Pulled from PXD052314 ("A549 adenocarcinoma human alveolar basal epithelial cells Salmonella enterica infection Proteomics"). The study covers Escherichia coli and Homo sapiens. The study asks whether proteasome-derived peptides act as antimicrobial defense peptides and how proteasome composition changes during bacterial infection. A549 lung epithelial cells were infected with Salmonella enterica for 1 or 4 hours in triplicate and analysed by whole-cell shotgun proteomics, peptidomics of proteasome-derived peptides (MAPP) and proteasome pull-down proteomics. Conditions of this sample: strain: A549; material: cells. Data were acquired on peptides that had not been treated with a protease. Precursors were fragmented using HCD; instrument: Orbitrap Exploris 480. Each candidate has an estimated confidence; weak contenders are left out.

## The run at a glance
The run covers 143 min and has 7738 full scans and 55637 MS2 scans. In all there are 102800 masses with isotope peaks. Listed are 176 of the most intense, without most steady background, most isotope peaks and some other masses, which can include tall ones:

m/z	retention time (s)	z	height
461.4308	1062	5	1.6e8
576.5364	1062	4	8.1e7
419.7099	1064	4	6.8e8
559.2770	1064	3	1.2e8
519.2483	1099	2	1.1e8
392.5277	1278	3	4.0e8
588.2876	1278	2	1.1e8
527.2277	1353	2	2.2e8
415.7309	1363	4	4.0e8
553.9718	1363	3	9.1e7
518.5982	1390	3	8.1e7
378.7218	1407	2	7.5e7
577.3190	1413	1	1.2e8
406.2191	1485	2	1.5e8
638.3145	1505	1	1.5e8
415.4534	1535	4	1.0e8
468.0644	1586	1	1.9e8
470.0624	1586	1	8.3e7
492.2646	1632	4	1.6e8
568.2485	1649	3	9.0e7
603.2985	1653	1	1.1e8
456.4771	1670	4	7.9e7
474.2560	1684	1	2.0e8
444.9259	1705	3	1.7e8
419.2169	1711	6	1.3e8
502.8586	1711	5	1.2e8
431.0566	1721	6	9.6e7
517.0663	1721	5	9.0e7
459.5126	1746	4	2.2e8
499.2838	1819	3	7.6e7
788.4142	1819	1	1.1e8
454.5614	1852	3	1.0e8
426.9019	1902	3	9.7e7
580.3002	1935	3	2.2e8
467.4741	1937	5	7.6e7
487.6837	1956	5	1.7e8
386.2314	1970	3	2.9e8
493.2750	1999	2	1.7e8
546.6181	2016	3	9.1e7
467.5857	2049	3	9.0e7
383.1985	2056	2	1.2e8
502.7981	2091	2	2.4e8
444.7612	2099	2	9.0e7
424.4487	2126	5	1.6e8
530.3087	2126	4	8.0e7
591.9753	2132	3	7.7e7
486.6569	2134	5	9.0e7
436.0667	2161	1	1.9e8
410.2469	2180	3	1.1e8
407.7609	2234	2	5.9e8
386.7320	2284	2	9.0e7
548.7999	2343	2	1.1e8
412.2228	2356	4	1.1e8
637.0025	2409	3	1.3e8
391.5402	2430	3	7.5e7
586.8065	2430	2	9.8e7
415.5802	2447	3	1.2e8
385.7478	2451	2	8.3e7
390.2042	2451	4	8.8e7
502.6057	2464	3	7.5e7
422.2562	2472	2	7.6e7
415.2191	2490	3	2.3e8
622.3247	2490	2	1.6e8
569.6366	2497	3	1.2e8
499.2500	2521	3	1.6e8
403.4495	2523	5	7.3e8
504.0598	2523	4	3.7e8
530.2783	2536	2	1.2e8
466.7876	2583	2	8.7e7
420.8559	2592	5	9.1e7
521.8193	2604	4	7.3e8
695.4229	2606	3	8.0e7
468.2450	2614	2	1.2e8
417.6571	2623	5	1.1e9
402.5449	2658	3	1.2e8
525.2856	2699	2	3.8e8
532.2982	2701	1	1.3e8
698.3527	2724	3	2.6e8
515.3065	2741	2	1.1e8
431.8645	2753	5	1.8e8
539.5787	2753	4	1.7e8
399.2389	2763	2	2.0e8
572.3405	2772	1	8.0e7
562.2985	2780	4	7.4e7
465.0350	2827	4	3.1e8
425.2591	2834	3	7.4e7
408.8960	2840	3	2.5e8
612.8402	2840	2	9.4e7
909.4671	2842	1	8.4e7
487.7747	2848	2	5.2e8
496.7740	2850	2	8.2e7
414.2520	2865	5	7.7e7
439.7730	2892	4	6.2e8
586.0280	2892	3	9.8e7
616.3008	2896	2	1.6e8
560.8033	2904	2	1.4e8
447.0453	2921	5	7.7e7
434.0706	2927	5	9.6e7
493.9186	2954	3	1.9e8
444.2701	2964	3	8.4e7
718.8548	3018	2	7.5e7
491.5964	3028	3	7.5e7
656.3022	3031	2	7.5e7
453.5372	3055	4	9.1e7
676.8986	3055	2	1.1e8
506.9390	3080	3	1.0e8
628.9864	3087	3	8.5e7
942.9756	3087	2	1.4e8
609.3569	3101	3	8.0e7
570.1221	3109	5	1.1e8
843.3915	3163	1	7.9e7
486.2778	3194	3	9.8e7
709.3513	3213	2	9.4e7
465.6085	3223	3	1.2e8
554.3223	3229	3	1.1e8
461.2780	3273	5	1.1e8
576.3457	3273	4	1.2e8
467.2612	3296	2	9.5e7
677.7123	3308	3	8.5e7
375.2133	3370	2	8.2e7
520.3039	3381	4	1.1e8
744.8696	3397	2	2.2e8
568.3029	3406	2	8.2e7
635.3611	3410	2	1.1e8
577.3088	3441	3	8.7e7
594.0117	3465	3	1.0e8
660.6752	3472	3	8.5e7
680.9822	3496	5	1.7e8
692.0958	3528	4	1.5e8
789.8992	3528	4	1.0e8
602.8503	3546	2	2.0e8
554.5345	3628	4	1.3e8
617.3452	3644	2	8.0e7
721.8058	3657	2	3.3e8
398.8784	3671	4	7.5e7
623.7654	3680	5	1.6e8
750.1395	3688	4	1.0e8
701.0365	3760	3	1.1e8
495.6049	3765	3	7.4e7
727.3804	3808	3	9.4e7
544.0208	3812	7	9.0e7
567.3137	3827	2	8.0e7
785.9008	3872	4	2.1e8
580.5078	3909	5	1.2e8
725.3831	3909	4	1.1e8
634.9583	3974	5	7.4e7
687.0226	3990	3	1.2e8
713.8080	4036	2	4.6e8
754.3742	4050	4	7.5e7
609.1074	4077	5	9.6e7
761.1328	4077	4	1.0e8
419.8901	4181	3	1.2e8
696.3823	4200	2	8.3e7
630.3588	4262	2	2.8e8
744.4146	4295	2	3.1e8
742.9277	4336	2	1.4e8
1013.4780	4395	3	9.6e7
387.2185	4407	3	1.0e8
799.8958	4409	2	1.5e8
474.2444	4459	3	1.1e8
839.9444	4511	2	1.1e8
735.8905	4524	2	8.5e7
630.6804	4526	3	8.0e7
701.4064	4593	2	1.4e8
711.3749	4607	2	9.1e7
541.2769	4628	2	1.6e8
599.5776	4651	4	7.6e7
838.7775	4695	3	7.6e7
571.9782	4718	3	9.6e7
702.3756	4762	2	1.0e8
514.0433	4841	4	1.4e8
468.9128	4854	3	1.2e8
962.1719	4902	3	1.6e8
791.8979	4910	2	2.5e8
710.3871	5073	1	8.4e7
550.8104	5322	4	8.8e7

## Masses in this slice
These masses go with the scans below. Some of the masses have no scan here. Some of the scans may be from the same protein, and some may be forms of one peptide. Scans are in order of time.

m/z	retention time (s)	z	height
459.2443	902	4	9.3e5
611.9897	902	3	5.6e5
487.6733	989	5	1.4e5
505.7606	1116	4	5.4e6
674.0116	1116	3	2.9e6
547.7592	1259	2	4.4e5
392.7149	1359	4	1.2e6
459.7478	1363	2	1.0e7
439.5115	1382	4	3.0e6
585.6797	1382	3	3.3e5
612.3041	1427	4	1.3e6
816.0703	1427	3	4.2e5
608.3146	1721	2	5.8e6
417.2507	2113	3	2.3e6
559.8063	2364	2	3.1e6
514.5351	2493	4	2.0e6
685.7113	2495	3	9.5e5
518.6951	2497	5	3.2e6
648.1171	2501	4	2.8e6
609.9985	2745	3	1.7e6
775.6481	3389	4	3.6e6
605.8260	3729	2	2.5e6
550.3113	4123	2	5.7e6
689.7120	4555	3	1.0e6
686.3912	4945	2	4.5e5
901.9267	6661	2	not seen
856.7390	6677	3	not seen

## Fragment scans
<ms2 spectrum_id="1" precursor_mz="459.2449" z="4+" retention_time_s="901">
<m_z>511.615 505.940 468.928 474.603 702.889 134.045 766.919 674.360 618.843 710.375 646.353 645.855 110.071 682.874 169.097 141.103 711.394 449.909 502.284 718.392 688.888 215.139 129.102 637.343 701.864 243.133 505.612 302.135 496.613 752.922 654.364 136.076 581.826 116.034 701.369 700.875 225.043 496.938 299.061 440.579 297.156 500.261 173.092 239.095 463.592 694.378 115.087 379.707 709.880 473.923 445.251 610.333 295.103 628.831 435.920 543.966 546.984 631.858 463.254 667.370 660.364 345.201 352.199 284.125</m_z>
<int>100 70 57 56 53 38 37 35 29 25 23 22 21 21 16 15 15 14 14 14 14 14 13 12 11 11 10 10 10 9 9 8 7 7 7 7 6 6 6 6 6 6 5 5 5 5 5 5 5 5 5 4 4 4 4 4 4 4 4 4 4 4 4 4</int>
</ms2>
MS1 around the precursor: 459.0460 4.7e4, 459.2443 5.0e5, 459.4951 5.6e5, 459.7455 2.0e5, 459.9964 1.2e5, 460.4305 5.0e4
Call: LEERPQRKAQPAQPAD, 0.90
Peaks accounted for: y1 at 134.045 | y3 at 302.135 | b2 at 243.133 | b10++ at 618.843 | b11++ at 667.370 | b11+++ at 445.251 | b12++ at 702.889 | b12+++ at 468.928 | b13++ at 766.919 | b13+++ at 511.615 | b14+++ at 543.966 | y1-H2O at 116.034 | y3-H2O at 284.125 | b10-NH3++ at 610.333 | b12-NH3++ at 694.378 | a2 at 215.139 | int. AQP at 297.156

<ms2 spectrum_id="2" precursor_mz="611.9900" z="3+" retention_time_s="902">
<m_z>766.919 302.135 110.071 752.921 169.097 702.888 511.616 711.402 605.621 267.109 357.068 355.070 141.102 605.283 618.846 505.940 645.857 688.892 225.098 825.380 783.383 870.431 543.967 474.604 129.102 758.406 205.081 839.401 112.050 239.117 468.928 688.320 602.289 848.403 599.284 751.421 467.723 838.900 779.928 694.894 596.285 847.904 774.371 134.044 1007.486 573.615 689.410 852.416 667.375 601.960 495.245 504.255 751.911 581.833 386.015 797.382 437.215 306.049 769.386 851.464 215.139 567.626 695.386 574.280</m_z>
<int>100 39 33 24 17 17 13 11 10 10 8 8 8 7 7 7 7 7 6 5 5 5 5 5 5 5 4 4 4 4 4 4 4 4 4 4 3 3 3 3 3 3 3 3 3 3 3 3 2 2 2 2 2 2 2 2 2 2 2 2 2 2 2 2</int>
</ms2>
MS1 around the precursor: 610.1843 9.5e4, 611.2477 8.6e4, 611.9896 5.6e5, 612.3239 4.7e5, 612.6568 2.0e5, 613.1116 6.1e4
Same neutral mass as scan 1, at another charge and at about the same time. Shared peaks include scan 1's b10++, b11++, b12++, b13++, y1 and y3.
Call: LEERPQRKAQPAQPAD, 0.90
Peaks accounted for: y1 at 134.044 | y2 at 205.081 | y3 at 302.135 | y8 at 797.382 | b10++ at 618.846 | b11++ at 667.375 | b12++ at 702.888 | b13++ at 766.919 | y15-NH3++ at 852.416 | b13-NH3++ at 758.406 | a2 at 215.139

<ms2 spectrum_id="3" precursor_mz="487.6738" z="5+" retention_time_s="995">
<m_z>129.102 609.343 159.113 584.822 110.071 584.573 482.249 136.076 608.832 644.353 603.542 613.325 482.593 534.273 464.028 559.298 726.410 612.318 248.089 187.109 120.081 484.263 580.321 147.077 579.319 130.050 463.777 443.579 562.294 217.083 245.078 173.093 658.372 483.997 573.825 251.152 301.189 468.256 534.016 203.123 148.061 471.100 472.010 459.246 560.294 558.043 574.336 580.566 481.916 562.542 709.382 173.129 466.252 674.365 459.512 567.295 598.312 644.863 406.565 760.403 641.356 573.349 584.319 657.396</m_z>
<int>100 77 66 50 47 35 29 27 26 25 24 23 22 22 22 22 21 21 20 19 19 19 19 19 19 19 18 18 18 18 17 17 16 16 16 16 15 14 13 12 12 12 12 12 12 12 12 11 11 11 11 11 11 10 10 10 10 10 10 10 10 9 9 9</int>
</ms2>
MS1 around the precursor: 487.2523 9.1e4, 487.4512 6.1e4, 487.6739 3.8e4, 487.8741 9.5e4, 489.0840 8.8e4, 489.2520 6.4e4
Call: unidentified

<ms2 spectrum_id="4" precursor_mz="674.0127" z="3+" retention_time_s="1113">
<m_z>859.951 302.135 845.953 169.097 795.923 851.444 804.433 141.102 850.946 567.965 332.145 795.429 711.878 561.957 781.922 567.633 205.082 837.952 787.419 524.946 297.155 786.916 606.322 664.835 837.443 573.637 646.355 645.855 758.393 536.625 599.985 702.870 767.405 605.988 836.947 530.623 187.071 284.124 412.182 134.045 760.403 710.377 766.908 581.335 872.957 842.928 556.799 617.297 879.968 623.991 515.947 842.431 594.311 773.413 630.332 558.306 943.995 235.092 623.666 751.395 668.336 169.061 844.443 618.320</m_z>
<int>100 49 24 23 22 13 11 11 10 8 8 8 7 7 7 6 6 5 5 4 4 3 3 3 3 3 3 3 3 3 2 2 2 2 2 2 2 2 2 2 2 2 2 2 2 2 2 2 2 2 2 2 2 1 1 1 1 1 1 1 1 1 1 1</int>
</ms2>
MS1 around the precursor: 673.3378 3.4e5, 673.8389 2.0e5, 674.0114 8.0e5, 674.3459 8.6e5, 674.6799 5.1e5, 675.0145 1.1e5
Against scan 1, the neutral mass is about 186.07 Da heavier. Recurring here: scan 1's y1 and y3. Shifted by that mass, divided by the ion's charge: scan 1's b10++ to 711.878 (b12++ here), b11++ to 760.403 (b13++ here), b12++ to 795.923 (b14++ here), b13++ to 859.951 (b15++ here).
Call: EGLEERPQRKAQPAQPAD, 0.90
Peaks accounted for: y1 at 134.045 | y2 at 205.082 | y3 at 302.135 | b2 at 187.071 | b12++ at 711.878 | b13++ at 760.403 | b14++ at 795.923 | b15++ at 859.951 | b17++ at 943.995 | y3-H2O at 284.124 | y4-H2O at 412.182 | b2-H2O at 169.061 | b12-H2O++ at 702.870 | b13-H2O++ at 751.395 | b14-H2O++ at 786.916 | b15-H2O++ at 850.946 | b15-NH3++ at 851.444 | precursor-NH3+++ at 668.336 | int. PA-CO at 141.102 | int. PA at 169.097 | int. AQP at 297.155 | b14-H2O++ iso1 at 787.419

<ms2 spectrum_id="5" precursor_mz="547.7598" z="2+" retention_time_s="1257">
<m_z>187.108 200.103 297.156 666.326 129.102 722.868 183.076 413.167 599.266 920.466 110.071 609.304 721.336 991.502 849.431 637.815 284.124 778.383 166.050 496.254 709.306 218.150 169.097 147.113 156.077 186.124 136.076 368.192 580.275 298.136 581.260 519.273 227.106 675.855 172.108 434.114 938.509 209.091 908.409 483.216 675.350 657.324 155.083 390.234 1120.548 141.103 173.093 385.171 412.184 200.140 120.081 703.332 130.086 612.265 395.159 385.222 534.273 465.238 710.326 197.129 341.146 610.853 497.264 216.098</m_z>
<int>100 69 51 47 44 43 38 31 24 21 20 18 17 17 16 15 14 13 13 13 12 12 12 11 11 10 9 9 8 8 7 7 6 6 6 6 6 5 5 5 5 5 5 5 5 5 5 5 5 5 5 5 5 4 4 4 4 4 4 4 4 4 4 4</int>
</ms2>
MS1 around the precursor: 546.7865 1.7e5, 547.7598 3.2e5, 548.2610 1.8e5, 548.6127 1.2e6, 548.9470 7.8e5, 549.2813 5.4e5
Call: AQPAQPADEPA, 0.90
Peaks accounted for: y2 at 187.108 | y6 at 599.266 | b2 at 200.103 | b3 at 297.156 | b4 at 368.192 | b5 at 496.254 | b9 at 908.409 | y2-H2O at 169.097 | y3-H2O at 298.136 | y4-H2O at 413.167 | y6-H2O at 581.260 | y7-H2O at 709.306 | b2-NH3 at 183.076 | a2 at 172.108 | int. PAD at 284.124 | int. QPAD at 412.184 | int. PAQPAD at 580.275
Further peaks fit a co-eluting peptide: AQLGGPEAAKSDETAAK (3+), giving y1 at 147.113 | y2 at 218.150 | y4 at 390.234 | y7 at 721.336 | y8 at 849.431 | y9 at 920.466 | y10 at 991.502 | y11 at 1120.548

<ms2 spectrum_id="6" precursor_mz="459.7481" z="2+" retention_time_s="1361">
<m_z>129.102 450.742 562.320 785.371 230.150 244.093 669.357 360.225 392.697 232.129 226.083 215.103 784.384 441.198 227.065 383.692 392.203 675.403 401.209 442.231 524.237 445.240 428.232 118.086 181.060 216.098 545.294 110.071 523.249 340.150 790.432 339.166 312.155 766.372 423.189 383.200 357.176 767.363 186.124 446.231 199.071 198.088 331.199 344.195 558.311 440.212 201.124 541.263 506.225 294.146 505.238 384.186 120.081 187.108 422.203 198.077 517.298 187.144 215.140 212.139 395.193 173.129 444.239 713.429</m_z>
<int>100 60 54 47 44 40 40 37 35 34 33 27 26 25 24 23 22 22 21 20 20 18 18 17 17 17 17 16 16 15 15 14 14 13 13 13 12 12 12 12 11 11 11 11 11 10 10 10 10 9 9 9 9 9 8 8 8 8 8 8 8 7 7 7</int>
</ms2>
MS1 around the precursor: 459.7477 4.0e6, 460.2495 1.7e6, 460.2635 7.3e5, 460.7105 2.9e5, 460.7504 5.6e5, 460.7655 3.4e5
Call: QDLTTKNV, 0.99
Peaks accounted for: y1 at 118.086 | y2 at 232.129 | y3 at 360.225 | y5 at 562.320 | y6 at 675.403 | y7 at 790.432 | b2 at 244.093 | b3 at 357.176 | b7++ at 401.209 | y2-NH3 at 215.103 | y5-NH3 at 545.294 | b2-H2O at 226.083 | b2-NH3 at 227.065 | b3-H2O at 339.166 | b3-NH3 at 340.150 | b4-H2O at 440.212 | b4-NH3 at 441.198 | b5-H2O at 541.263 | b6-H2O at 669.357 | b7-NH3 at 784.384 | b7-H2O++ at 392.203 | b7-NH3++ at 392.697 | a2 at 216.098 | precursor-H2O++ at 450.742 | int. LT-CO at 187.144 | int. TK-H2O at 212.139 | int. LT at 215.140 | int. TK at 230.150 | int. TTK at 331.199 | int. TKN at 344.195 | int. TTKN at 445.240

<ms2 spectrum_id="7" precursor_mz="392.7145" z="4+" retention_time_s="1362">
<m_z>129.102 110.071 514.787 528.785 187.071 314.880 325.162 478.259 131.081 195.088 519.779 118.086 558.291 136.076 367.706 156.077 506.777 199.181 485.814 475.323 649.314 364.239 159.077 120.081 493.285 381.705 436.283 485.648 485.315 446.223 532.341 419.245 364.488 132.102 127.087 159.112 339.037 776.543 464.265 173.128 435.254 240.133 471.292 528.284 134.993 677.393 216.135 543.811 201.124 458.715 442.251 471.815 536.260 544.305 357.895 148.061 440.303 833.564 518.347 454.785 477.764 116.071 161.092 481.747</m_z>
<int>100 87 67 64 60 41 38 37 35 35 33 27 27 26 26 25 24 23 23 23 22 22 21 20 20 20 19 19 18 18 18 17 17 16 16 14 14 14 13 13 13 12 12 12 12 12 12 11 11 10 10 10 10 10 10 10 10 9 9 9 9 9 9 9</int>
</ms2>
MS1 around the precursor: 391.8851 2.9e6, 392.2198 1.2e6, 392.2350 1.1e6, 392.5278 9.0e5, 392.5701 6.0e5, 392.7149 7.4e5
Call: PRHGSNIEAMSKLK, 0.90
Peaks accounted for: y4 at 475.323 | y4+++ at 159.112 | y6 at 677.393 | b6 at 649.314 | b6++ at 325.162 | b7++ at 381.705 | b8++ at 446.223 | b9++ at 481.747 | y1-H2O at 129.102 | imm H at 110.071

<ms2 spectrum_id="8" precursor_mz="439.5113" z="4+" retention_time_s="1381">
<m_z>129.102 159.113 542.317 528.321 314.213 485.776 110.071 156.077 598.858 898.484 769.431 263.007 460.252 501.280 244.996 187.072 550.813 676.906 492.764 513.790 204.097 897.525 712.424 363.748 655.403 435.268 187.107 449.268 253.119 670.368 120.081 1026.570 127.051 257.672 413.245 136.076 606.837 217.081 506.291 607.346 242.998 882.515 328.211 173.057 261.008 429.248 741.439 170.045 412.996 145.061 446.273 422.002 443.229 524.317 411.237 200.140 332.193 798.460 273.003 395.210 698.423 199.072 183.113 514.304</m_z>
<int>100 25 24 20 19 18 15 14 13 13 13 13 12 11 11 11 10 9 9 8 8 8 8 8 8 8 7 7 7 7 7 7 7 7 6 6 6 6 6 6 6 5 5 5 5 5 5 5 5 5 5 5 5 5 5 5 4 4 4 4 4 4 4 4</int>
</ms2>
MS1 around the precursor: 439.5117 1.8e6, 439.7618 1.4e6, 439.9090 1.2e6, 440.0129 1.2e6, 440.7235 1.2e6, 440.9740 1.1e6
Call: GDKKLLVQRASVGAKNA, 0.99
Peaks accounted for: y2 at 204.097 | y3 at 332.193 | y5 at 460.252 | y10++ at 501.280 | y11++ at 550.813 | y12++ at 607.346 | y15+++ at 528.321 | b2 at 173.057 | b4 at 429.248 | b6 at 655.403 | b6++ at 328.211 | b11++ at 598.858 | b13++ at 676.906 | b14++ at 712.424 | y2-NH3 at 187.072 | y5-NH3 at 443.229 | y10-NH3++ at 492.764 | b4-H2O at 411.237 | b5-H2O at 524.317 | a2 at 145.061

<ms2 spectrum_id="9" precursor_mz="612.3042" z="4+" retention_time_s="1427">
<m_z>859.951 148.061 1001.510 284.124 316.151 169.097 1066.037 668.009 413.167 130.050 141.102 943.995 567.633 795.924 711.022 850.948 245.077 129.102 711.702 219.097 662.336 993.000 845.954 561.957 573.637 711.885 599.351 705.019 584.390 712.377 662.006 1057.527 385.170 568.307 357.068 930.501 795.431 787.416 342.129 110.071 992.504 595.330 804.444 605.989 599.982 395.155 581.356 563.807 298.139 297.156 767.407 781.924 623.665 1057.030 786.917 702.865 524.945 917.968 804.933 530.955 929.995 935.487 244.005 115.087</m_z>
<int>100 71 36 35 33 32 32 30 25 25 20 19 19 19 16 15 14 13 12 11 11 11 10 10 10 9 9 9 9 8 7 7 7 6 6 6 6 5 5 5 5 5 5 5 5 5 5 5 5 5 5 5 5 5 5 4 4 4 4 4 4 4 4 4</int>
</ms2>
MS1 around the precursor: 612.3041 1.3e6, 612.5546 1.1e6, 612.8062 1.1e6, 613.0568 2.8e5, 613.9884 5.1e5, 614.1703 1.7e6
Compared with scan 4, this peptide measures about 426.17 Da heavier. The peaks in common include scan 4's b14++, b15++ and b17++.
Call: EGLEERPQRKAQPAQPADEPAE, 0.90
Peaks accounted for: y1 at 148.061 | y2 at 219.097 | y3 at 316.151 | b14++ at 795.924 | b14+++ at 530.955 | b15++ at 859.951 | b15+++ at 573.637 | b16+++ at 605.989 | b17++ at 943.995 | b18++ at 1001.510 | b18+++ at 668.009 | b19++ at 1066.037 | b19+++ at 711.022 | y1-H2O at 130.050 | y3-H2O at 298.139 | b12-H2O++ at 702.865 | b14-H2O++ at 786.917 | b14-NH3++ at 787.416 | b15-H2O++ at 850.948 | b17-NH3++ at 935.487 | b18-H2O++ at 992.504 | b18-NH3++ at 993.000 | b19-H2O++ at 1057.030 | b19-NH3++ at 1057.527 | int. PA-CO at 141.102 | int. PA at 169.097 | int. DE at 245.077 | int. PAD at 284.124 | int. AQP at 297.156 | int. DEP at 342.129 | int. PADE at 413.167 | int. PQRKA at 581.356

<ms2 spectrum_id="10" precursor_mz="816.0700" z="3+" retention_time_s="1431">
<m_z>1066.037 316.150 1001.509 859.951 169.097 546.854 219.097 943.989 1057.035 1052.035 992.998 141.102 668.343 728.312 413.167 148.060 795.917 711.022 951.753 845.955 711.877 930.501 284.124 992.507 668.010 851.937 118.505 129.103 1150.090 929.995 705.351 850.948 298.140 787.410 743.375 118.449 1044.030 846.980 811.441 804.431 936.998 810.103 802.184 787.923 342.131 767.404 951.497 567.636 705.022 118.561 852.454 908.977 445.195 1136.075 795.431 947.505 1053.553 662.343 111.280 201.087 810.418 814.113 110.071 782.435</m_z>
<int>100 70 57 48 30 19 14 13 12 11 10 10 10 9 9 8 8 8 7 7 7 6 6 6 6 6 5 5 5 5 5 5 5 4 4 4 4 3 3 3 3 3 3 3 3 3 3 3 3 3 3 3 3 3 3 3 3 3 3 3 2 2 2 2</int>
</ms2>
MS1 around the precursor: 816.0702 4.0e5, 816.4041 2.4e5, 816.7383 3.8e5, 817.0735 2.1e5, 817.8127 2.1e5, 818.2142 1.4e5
The same neutral mass as scan 9, at another charge and at about the same time. Shared peaks include that scan's b14++, b15++, b17++, b18++, b19++, y1, y2 and y3.
Call: EGLEERPQRKAQPAQPADEPAE, 0.90
Peaks accounted for: y1 at 148.060 | y2 at 219.097 | y3 at 316.150 | y4 at 445.195 | y7 at 728.312 | b12++ at 711.877 | b14++ at 795.917 | b15++ at 859.951 | b17++ at 943.989 | b18++ at 1001.509 | b19++ at 1066.037 | b21++ at 1150.090 | y2-H2O at 201.087 | y3-H2O at 298.140 | b14-NH3++ at 787.410 | b15-H2O++ at 850.948 | b18-H2O++ at 992.507 | b18-NH3++ at 992.998 | b19-H2O++ at 1057.035 | int. PA-CO at 141.102 | int. PA at 169.097 | int. PAD at 284.124 | int. DEP at 342.131 | int. PADE at 413.167

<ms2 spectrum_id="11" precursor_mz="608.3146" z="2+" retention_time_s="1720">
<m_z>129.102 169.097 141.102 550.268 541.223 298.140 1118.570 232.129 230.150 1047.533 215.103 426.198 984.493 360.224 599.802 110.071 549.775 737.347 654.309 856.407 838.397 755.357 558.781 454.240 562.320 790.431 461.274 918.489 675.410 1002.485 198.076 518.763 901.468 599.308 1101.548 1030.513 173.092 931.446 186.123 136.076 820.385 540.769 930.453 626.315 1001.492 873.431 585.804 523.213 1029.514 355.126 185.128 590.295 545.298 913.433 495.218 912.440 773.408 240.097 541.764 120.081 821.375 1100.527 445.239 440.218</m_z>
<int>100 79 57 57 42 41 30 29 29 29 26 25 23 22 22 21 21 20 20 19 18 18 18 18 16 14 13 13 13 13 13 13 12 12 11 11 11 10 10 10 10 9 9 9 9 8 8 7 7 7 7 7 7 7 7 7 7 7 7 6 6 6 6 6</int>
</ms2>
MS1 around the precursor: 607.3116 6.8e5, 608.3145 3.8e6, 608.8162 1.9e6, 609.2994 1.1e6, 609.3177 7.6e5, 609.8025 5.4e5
Relative to scan 6, the neutral mass is about 297.13 Da heavier. Recurring here: that scan's y2, y3, y5, y6 and y7. Shifted by that mass, divided by the ion's charge: that scan's b2 to 541.223 (b5 here), b3 to 654.309 (b6 here), b7++ to 549.775 (b10++ here).
Call: PAEQDLTTKNV, 0.99
Peaks accounted for: y2 at 232.129 | y3 at 360.224 | y4 at 461.274 | y5 at 562.320 | y6 at 675.410 | y7 at 790.431 | y8 at 918.489 | y9 at 1047.533 | y10 at 1118.570 | b2 at 169.097 | b3 at 298.140 | b4 at 426.198 | b5 at 541.223 | b6 at 654.309 | b7 at 755.357 | b8 at 856.407 | b9 at 984.493 | b10++ at 549.775 | y2-NH3 at 215.103 | y5-NH3 at 545.298 | y7-NH3 at 773.408 | y8-NH3 at 901.468 | y9-H2O at 1029.514 | y9-NH3 at 1030.513 | y10-NH3 at 1101.548 | b5-H2O at 523.213 | b7-H2O at 737.347 | b8-H2O at 838.397 | b10-H2O++ at 540.769 | a2 at 141.102 | a6 at 626.315 | precursor-H2O++ at 599.308 | precursor-NH3++ at 599.802 | int. TK at 230.150 | int. TTKN at 445.239

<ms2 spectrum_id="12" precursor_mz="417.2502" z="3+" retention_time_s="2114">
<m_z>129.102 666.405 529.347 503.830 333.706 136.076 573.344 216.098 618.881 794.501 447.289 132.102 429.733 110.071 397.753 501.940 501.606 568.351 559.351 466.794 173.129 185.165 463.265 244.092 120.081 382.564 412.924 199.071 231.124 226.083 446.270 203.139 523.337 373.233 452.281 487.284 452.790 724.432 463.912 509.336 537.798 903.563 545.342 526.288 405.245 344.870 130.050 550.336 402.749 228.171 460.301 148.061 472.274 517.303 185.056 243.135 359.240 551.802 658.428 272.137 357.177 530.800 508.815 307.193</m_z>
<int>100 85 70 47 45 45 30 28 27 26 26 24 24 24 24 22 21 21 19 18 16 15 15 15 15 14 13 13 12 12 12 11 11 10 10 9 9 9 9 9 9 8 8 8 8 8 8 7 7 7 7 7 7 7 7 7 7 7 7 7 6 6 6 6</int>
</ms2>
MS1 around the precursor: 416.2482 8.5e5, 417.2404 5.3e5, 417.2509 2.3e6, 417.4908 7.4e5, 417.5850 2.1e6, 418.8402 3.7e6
Call: NELVKHGLRAL, 0.99
Peaks accounted for: y1 at 132.102 | y2 at 203.139 | y3 at 359.240 | y5 at 529.347 | y6 at 666.405 | y6++ at 333.706 | y7 at 794.501 | y7++ at 397.753 | y8++ at 447.289 | y9++ at 503.830 | y10++ at 568.351 | b2 at 244.092 | b3 at 357.177 | y10-H2O++ at 559.351 | b2-H2O at 226.083 | a2 at 216.098 | int. VK at 228.171 | int. EL at 243.135 | imm H at 110.071

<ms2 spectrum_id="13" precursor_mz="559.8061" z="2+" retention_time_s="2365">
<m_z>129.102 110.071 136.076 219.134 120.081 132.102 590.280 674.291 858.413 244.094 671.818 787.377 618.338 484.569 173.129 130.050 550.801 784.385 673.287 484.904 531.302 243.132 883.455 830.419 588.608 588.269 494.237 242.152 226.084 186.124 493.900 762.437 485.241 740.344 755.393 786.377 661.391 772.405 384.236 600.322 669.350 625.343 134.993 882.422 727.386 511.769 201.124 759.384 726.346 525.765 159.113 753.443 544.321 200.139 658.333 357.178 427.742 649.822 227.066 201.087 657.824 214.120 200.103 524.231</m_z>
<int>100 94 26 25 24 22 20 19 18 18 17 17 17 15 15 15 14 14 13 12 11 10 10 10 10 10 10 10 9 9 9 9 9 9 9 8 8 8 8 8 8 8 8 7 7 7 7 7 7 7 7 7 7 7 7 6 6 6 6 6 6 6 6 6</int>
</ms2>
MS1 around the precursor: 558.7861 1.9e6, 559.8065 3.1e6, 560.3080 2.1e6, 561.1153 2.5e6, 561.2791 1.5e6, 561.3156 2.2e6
Against scan 6, the neutral mass is about 200.12 Da heavier. The peaks in common include scan 6's b2 and b3. Moved by the same mass: that scan's y5 to 762.437 (y7 here).
Call: QDLTTKNVSI, 0.99
Peaks accounted for: y1 at 132.102 | y2 at 219.134 | y6 at 661.391 | y7 at 762.437 | b2 at 244.094 | b3 at 357.178 | y2-H2O at 201.124 | b2-H2O at 226.084 | b2-NH3 at 227.066 | b7-NH3 at 784.385 | b8-NH3 at 883.455 | precursor-H2O++ at 550.801

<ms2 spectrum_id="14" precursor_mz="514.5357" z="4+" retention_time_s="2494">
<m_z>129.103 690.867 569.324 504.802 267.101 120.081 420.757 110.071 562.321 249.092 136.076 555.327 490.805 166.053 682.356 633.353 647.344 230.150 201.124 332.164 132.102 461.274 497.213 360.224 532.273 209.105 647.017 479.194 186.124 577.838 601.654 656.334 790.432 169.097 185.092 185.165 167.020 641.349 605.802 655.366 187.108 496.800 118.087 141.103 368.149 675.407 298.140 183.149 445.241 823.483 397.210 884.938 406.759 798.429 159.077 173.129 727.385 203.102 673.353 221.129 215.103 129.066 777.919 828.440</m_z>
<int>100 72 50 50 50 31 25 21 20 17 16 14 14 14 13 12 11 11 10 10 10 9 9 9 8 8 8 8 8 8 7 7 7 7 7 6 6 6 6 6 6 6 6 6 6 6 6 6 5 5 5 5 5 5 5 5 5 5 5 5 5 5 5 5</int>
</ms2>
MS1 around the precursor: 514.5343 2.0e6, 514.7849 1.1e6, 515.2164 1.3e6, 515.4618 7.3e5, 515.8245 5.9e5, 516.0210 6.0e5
Relative to scan 11, this peptide measures about 839.50 Da heavier. The peaks in common include that scan's y3, y4, y5, y6 and y7.
Call: RALRETLPAEQDLTTKNV, 0.99
Peaks accounted for: y1 at 118.087 | y3 at 360.224 | y4 at 461.274 | y5 at 562.321 | y6 at 675.407 | y7 at 790.432 | b7++ at 420.757 | b9++ at 504.802 | b10++ at 569.324 | b11++ at 633.353 | b12++ at 690.867 | y2-NH3 at 215.103 | b7-NH3 at 823.483 | b12-NH3++ at 682.356 | int. PAE at 298.140 | int. TTKN at 445.241

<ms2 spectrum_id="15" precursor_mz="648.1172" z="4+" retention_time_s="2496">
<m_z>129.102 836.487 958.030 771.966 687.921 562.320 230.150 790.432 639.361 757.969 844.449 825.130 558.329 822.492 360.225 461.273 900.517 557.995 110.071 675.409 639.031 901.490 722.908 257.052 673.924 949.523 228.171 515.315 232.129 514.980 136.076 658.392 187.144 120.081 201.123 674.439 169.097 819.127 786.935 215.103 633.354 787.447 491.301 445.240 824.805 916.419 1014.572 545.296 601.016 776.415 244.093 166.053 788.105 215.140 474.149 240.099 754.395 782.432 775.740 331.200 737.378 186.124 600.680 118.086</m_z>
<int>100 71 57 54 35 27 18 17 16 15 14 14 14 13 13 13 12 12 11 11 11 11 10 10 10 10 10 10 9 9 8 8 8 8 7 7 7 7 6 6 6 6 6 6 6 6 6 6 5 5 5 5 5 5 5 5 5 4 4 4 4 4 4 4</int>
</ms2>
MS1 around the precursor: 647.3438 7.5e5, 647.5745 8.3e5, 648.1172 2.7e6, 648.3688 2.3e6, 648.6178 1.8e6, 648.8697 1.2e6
Against scan 14, the neutral mass is about 534.33 Da heavier. The peaks in common include that scan's y1, y3, y4, y5, y6 and y7. Moved by the same mass, divided by the ion's charge: scan 14's b7++ to 687.921 (b12++ here), b9++ to 771.966 (b14++ here), b10++ to 836.487 (b15++ here), b11++ to 900.517 (b16++ here), b12++ to 958.030 (b17++ here).
Call: VKHGLRALRETLPAEQDLTTKNV, 0.98
Peaks accounted for: y1 at 118.086 | y2 at 232.129 | y3 at 360.225 | y4 at 461.273 | y5 at 562.320 | y6 at 675.409 | y7 at 790.432 | y21+++ at 788.105 | b2 at 228.171 | b12++ at 687.921 | b13+++ at 491.301 | b14++ at 771.966 | b14+++ at 514.980 | b15++ at 836.487 | b15+++ at 557.995 | b16++ at 900.517 | b16+++ at 600.680 | b17++ at 958.030 | b18++ at 1014.572 | y2-NH3 at 215.103 | y5-NH3 at 545.296 | b17-NH3++ at 949.523 | int. PA at 169.097 | int. TL-CO at 187.144 | int. TL at 215.140 | int. TK at 230.150 | int. QD at 244.093 | int. TTK at 331.200 | int. TTKN at 445.240 | imm H at 110.071 | b14+++ iso1 at 515.315 | b15+++ iso1 at 558.329 | b16+++ iso1 at 601.016

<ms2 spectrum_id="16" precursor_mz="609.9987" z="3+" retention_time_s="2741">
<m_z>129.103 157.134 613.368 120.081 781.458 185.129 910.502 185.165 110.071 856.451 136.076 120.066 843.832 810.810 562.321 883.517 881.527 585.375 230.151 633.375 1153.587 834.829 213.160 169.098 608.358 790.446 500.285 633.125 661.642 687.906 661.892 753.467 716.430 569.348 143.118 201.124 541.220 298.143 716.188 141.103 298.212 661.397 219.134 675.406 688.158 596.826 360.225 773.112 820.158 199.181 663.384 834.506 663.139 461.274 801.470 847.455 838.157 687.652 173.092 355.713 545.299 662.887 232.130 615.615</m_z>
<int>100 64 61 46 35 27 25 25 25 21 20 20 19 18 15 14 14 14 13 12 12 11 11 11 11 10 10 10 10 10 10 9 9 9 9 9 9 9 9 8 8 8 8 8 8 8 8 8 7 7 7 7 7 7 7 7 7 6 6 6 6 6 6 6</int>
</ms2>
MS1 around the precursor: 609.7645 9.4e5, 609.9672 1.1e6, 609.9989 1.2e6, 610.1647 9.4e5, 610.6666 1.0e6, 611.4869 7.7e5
Compared with scan 14, the neutral mass is about 227.14 Da lighter. The peaks in common include that scan's y3, y4, y5 and y6.
Call: LRETLPAEQDLTTKNV, 0.99
Peaks accounted for: y2 at 232.130 | y3 at 360.225 | y4 at 461.274 | y5 at 562.321 | y6 at 675.406 | b4 at 500.285 | b5 at 613.368 | b6++ at 355.713 | b7 at 781.458 | b8 at 910.502 | b10 at 1153.587 | y5-NH3 at 545.299 | a5 at 585.375 | a7 at 753.467 | int. PAE at 298.143

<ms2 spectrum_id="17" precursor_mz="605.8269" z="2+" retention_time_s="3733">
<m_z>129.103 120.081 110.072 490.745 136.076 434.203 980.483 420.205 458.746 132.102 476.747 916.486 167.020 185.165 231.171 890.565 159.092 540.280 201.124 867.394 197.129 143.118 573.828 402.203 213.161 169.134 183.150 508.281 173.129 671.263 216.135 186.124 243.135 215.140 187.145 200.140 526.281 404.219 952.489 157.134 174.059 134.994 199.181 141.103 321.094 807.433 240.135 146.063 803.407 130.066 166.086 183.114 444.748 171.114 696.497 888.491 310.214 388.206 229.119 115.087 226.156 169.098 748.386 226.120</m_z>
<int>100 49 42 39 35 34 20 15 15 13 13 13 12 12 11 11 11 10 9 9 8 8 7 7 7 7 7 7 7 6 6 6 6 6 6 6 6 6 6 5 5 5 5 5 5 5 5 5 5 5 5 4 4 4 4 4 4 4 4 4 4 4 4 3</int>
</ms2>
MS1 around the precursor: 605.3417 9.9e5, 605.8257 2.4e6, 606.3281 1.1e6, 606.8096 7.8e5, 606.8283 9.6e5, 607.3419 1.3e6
Call: no peptide assigned

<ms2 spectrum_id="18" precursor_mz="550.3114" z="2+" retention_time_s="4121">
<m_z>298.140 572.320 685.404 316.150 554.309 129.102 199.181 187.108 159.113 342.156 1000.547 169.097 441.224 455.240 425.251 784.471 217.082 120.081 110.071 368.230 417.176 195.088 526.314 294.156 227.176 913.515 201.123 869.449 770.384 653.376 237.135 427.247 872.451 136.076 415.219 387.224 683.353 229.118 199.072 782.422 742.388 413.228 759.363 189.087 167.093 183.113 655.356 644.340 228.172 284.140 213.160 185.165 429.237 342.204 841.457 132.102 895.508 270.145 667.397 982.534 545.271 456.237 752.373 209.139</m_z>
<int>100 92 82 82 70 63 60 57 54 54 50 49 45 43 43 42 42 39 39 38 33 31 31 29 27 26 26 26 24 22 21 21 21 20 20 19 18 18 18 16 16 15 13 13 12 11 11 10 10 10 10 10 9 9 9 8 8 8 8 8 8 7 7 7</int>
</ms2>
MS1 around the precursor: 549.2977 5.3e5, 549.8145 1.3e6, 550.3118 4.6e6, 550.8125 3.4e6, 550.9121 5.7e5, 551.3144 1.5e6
Call: VSEVIFGHVL, 0.99
Peaks accounted for: y1 at 132.102 | y3 at 368.230 | y4 at 425.251 | y5 at 572.320 | y6 at 685.404 | y7 at 784.471 | y8 at 913.515 | y9 at 1000.547 | b2 at 187.108 | b3 at 316.150 | b4 at 415.219 | b8 at 869.449 | y2-H2O at 213.160 | y8-H2O at 895.508 | y9-H2O at 982.534 | b2-H2O at 169.097 | b3-H2O at 298.140 | a2 at 159.113 | a4 at 387.224 | a8 at 841.457 | int. GH-CO at 167.093 | int. SE-CO at 189.087 | int. GH at 195.088 | int. SE-H2O at 199.072 | int. EV-CO at 201.123 | int. HV-CO at 209.139 | int. SE at 217.082 | int. EV at 229.118 | int. HV at 237.135 | int. GHV at 294.156 | int. FGH at 342.156 | int. EVI at 342.204 | int. SEVI at 429.237 | int. FGHV at 441.224 | int. IFGH at 455.240 | imm H at 110.071 | imm F at 120.081

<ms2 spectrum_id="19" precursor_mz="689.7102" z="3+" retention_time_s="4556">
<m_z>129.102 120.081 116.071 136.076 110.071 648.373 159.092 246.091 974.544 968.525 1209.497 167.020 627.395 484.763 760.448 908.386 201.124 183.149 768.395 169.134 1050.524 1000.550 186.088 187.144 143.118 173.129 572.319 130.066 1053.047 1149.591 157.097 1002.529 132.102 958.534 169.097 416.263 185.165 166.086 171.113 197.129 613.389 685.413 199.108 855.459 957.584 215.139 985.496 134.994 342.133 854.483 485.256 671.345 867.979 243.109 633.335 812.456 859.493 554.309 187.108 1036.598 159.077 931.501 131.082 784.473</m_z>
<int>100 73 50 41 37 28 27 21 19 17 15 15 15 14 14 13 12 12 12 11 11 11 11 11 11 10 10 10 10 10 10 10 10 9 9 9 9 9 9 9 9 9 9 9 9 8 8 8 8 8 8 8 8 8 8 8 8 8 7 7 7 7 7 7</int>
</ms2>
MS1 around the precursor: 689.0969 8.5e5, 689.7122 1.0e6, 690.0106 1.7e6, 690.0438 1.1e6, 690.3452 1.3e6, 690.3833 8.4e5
Relative to scan 18, the neutral mass is about 967.50 Da heavier. The peaks in common include scan 18's y1, y5, y6, y7 and y9.
Call: KRATVAPEDVSEVIFGHVL, 0.90
Peaks accounted for: y1 at 132.102 | y5 at 572.319 | y6 at 685.413 | y7 at 784.473 | y9 at 1000.550 | b6 at 627.395 | b9 at 968.525 | b9++ at 484.763 | b12-H2O++ at 633.335 | int. PED at 342.133 | imm H at 110.071 | imm F at 120.081

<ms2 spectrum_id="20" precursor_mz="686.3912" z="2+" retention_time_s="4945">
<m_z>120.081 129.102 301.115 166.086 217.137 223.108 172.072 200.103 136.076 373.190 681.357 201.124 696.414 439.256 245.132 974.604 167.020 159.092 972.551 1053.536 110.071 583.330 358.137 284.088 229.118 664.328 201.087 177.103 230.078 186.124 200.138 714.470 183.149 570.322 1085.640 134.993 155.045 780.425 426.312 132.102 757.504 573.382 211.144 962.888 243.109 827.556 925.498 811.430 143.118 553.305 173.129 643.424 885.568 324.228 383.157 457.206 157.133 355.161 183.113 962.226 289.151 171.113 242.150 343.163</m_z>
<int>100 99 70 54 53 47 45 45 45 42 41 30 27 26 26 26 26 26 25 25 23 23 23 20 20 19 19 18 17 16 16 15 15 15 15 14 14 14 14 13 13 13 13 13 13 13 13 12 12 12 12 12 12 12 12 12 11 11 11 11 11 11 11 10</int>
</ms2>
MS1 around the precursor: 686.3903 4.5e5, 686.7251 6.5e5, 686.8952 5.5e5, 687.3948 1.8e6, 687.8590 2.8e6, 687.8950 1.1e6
Call: no confident match

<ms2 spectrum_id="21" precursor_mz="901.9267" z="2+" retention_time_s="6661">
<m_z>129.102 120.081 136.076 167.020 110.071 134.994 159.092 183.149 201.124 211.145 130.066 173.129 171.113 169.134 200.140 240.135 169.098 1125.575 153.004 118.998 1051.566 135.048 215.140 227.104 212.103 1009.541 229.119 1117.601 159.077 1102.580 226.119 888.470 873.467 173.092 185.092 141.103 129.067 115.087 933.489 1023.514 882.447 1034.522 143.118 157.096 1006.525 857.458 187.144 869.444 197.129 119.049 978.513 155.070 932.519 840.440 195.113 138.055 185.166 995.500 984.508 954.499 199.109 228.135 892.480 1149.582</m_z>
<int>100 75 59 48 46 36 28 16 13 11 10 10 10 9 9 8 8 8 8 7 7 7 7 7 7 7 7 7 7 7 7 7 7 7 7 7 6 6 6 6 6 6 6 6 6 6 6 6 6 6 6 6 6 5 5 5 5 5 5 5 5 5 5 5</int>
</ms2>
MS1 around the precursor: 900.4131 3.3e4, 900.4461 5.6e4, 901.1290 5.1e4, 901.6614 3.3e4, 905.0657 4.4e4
Call: no peptide assigned

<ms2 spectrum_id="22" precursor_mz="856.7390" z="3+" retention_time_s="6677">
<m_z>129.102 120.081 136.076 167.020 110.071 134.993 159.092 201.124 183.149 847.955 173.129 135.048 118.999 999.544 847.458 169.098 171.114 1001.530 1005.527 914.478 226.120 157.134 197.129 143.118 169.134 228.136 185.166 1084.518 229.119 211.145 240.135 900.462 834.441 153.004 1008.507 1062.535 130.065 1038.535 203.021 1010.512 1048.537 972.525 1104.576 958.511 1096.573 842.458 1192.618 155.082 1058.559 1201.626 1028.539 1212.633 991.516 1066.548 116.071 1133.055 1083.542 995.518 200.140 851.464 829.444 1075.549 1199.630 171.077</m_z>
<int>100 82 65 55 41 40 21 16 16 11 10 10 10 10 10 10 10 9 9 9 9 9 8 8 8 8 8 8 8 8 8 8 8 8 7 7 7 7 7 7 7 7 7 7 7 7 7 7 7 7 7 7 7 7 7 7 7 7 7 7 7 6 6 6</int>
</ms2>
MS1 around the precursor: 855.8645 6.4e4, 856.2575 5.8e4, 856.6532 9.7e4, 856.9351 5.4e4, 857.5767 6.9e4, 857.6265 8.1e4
Call: unassigned

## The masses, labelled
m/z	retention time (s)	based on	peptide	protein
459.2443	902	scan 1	LEERPQRKAQPAQPAD	PSMA1
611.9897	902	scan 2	LEERPQRKAQPAQPAD	PSMA1
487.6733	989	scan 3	not assigned	-
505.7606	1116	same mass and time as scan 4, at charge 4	EGLEERPQRKAQPAQPAD	PSMA1
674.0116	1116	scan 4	EGLEERPQRKAQPAQPAD	PSMA1
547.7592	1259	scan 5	AQPAQPADEPA	PSMA1
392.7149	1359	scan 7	PRHGSNIEAMSKLK	ACAT2
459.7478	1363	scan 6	QDLTTKNV	PSMA1
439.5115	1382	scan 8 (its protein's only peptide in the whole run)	GDKKLLVQRASVGAKNA	U2AF2 (rests on one peptide)
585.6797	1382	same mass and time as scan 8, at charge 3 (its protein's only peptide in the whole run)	GDKKLLVQRASVGAKNA	U2AF2 (rests on one peptide)
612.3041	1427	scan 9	EGLEERPQRKAQPAQPADEPAE	PSMA1
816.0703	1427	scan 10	EGLEERPQRKAQPAQPADEPAE	PSMA1
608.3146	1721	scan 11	PAEQDLTTKNV	PSMA1
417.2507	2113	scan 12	NELVKHGLRAL	PSMA1
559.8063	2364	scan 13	QDLTTKNVSI	PSMA1
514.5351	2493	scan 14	RALRETLPAEQDLTTKNV	PSMA1
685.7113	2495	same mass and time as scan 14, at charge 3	RALRETLPAEQDLTTKNV	PSMA1
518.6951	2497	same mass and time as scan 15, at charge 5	VKHGLRALRETLPAEQDLTTKNV	PSMA1
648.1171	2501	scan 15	VKHGLRALRETLPAEQDLTTKNV	PSMA1
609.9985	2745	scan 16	LRETLPAEQDLTTKNV	PSMA1
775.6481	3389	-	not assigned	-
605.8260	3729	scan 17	not assigned	-
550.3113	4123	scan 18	VSEVIFGHVL	ACAT2
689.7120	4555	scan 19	KRATVAPEDVSEVIFGHVL	ACAT2
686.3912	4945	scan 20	not assigned	-
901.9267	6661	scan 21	not assigned	-
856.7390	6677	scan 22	not assigned	-

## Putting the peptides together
- Scans 1, 2, 4, 5, 6, 9, 10, 11, 12, 13, 14, 15 and 16: 11 peptides of Proteasome subunit alpha type-1 (PSMA1, P25786). These scans cover residues 185-212 and 234-255 of its 263 residues.
- Scans 7, 18 and 19: 3 peptides of Acetyl-CoA acetyltransferase, cytosolic (ACAT2, Q9BWD1). These scans cover residues 43-61 and 222-235 of its 397 residues.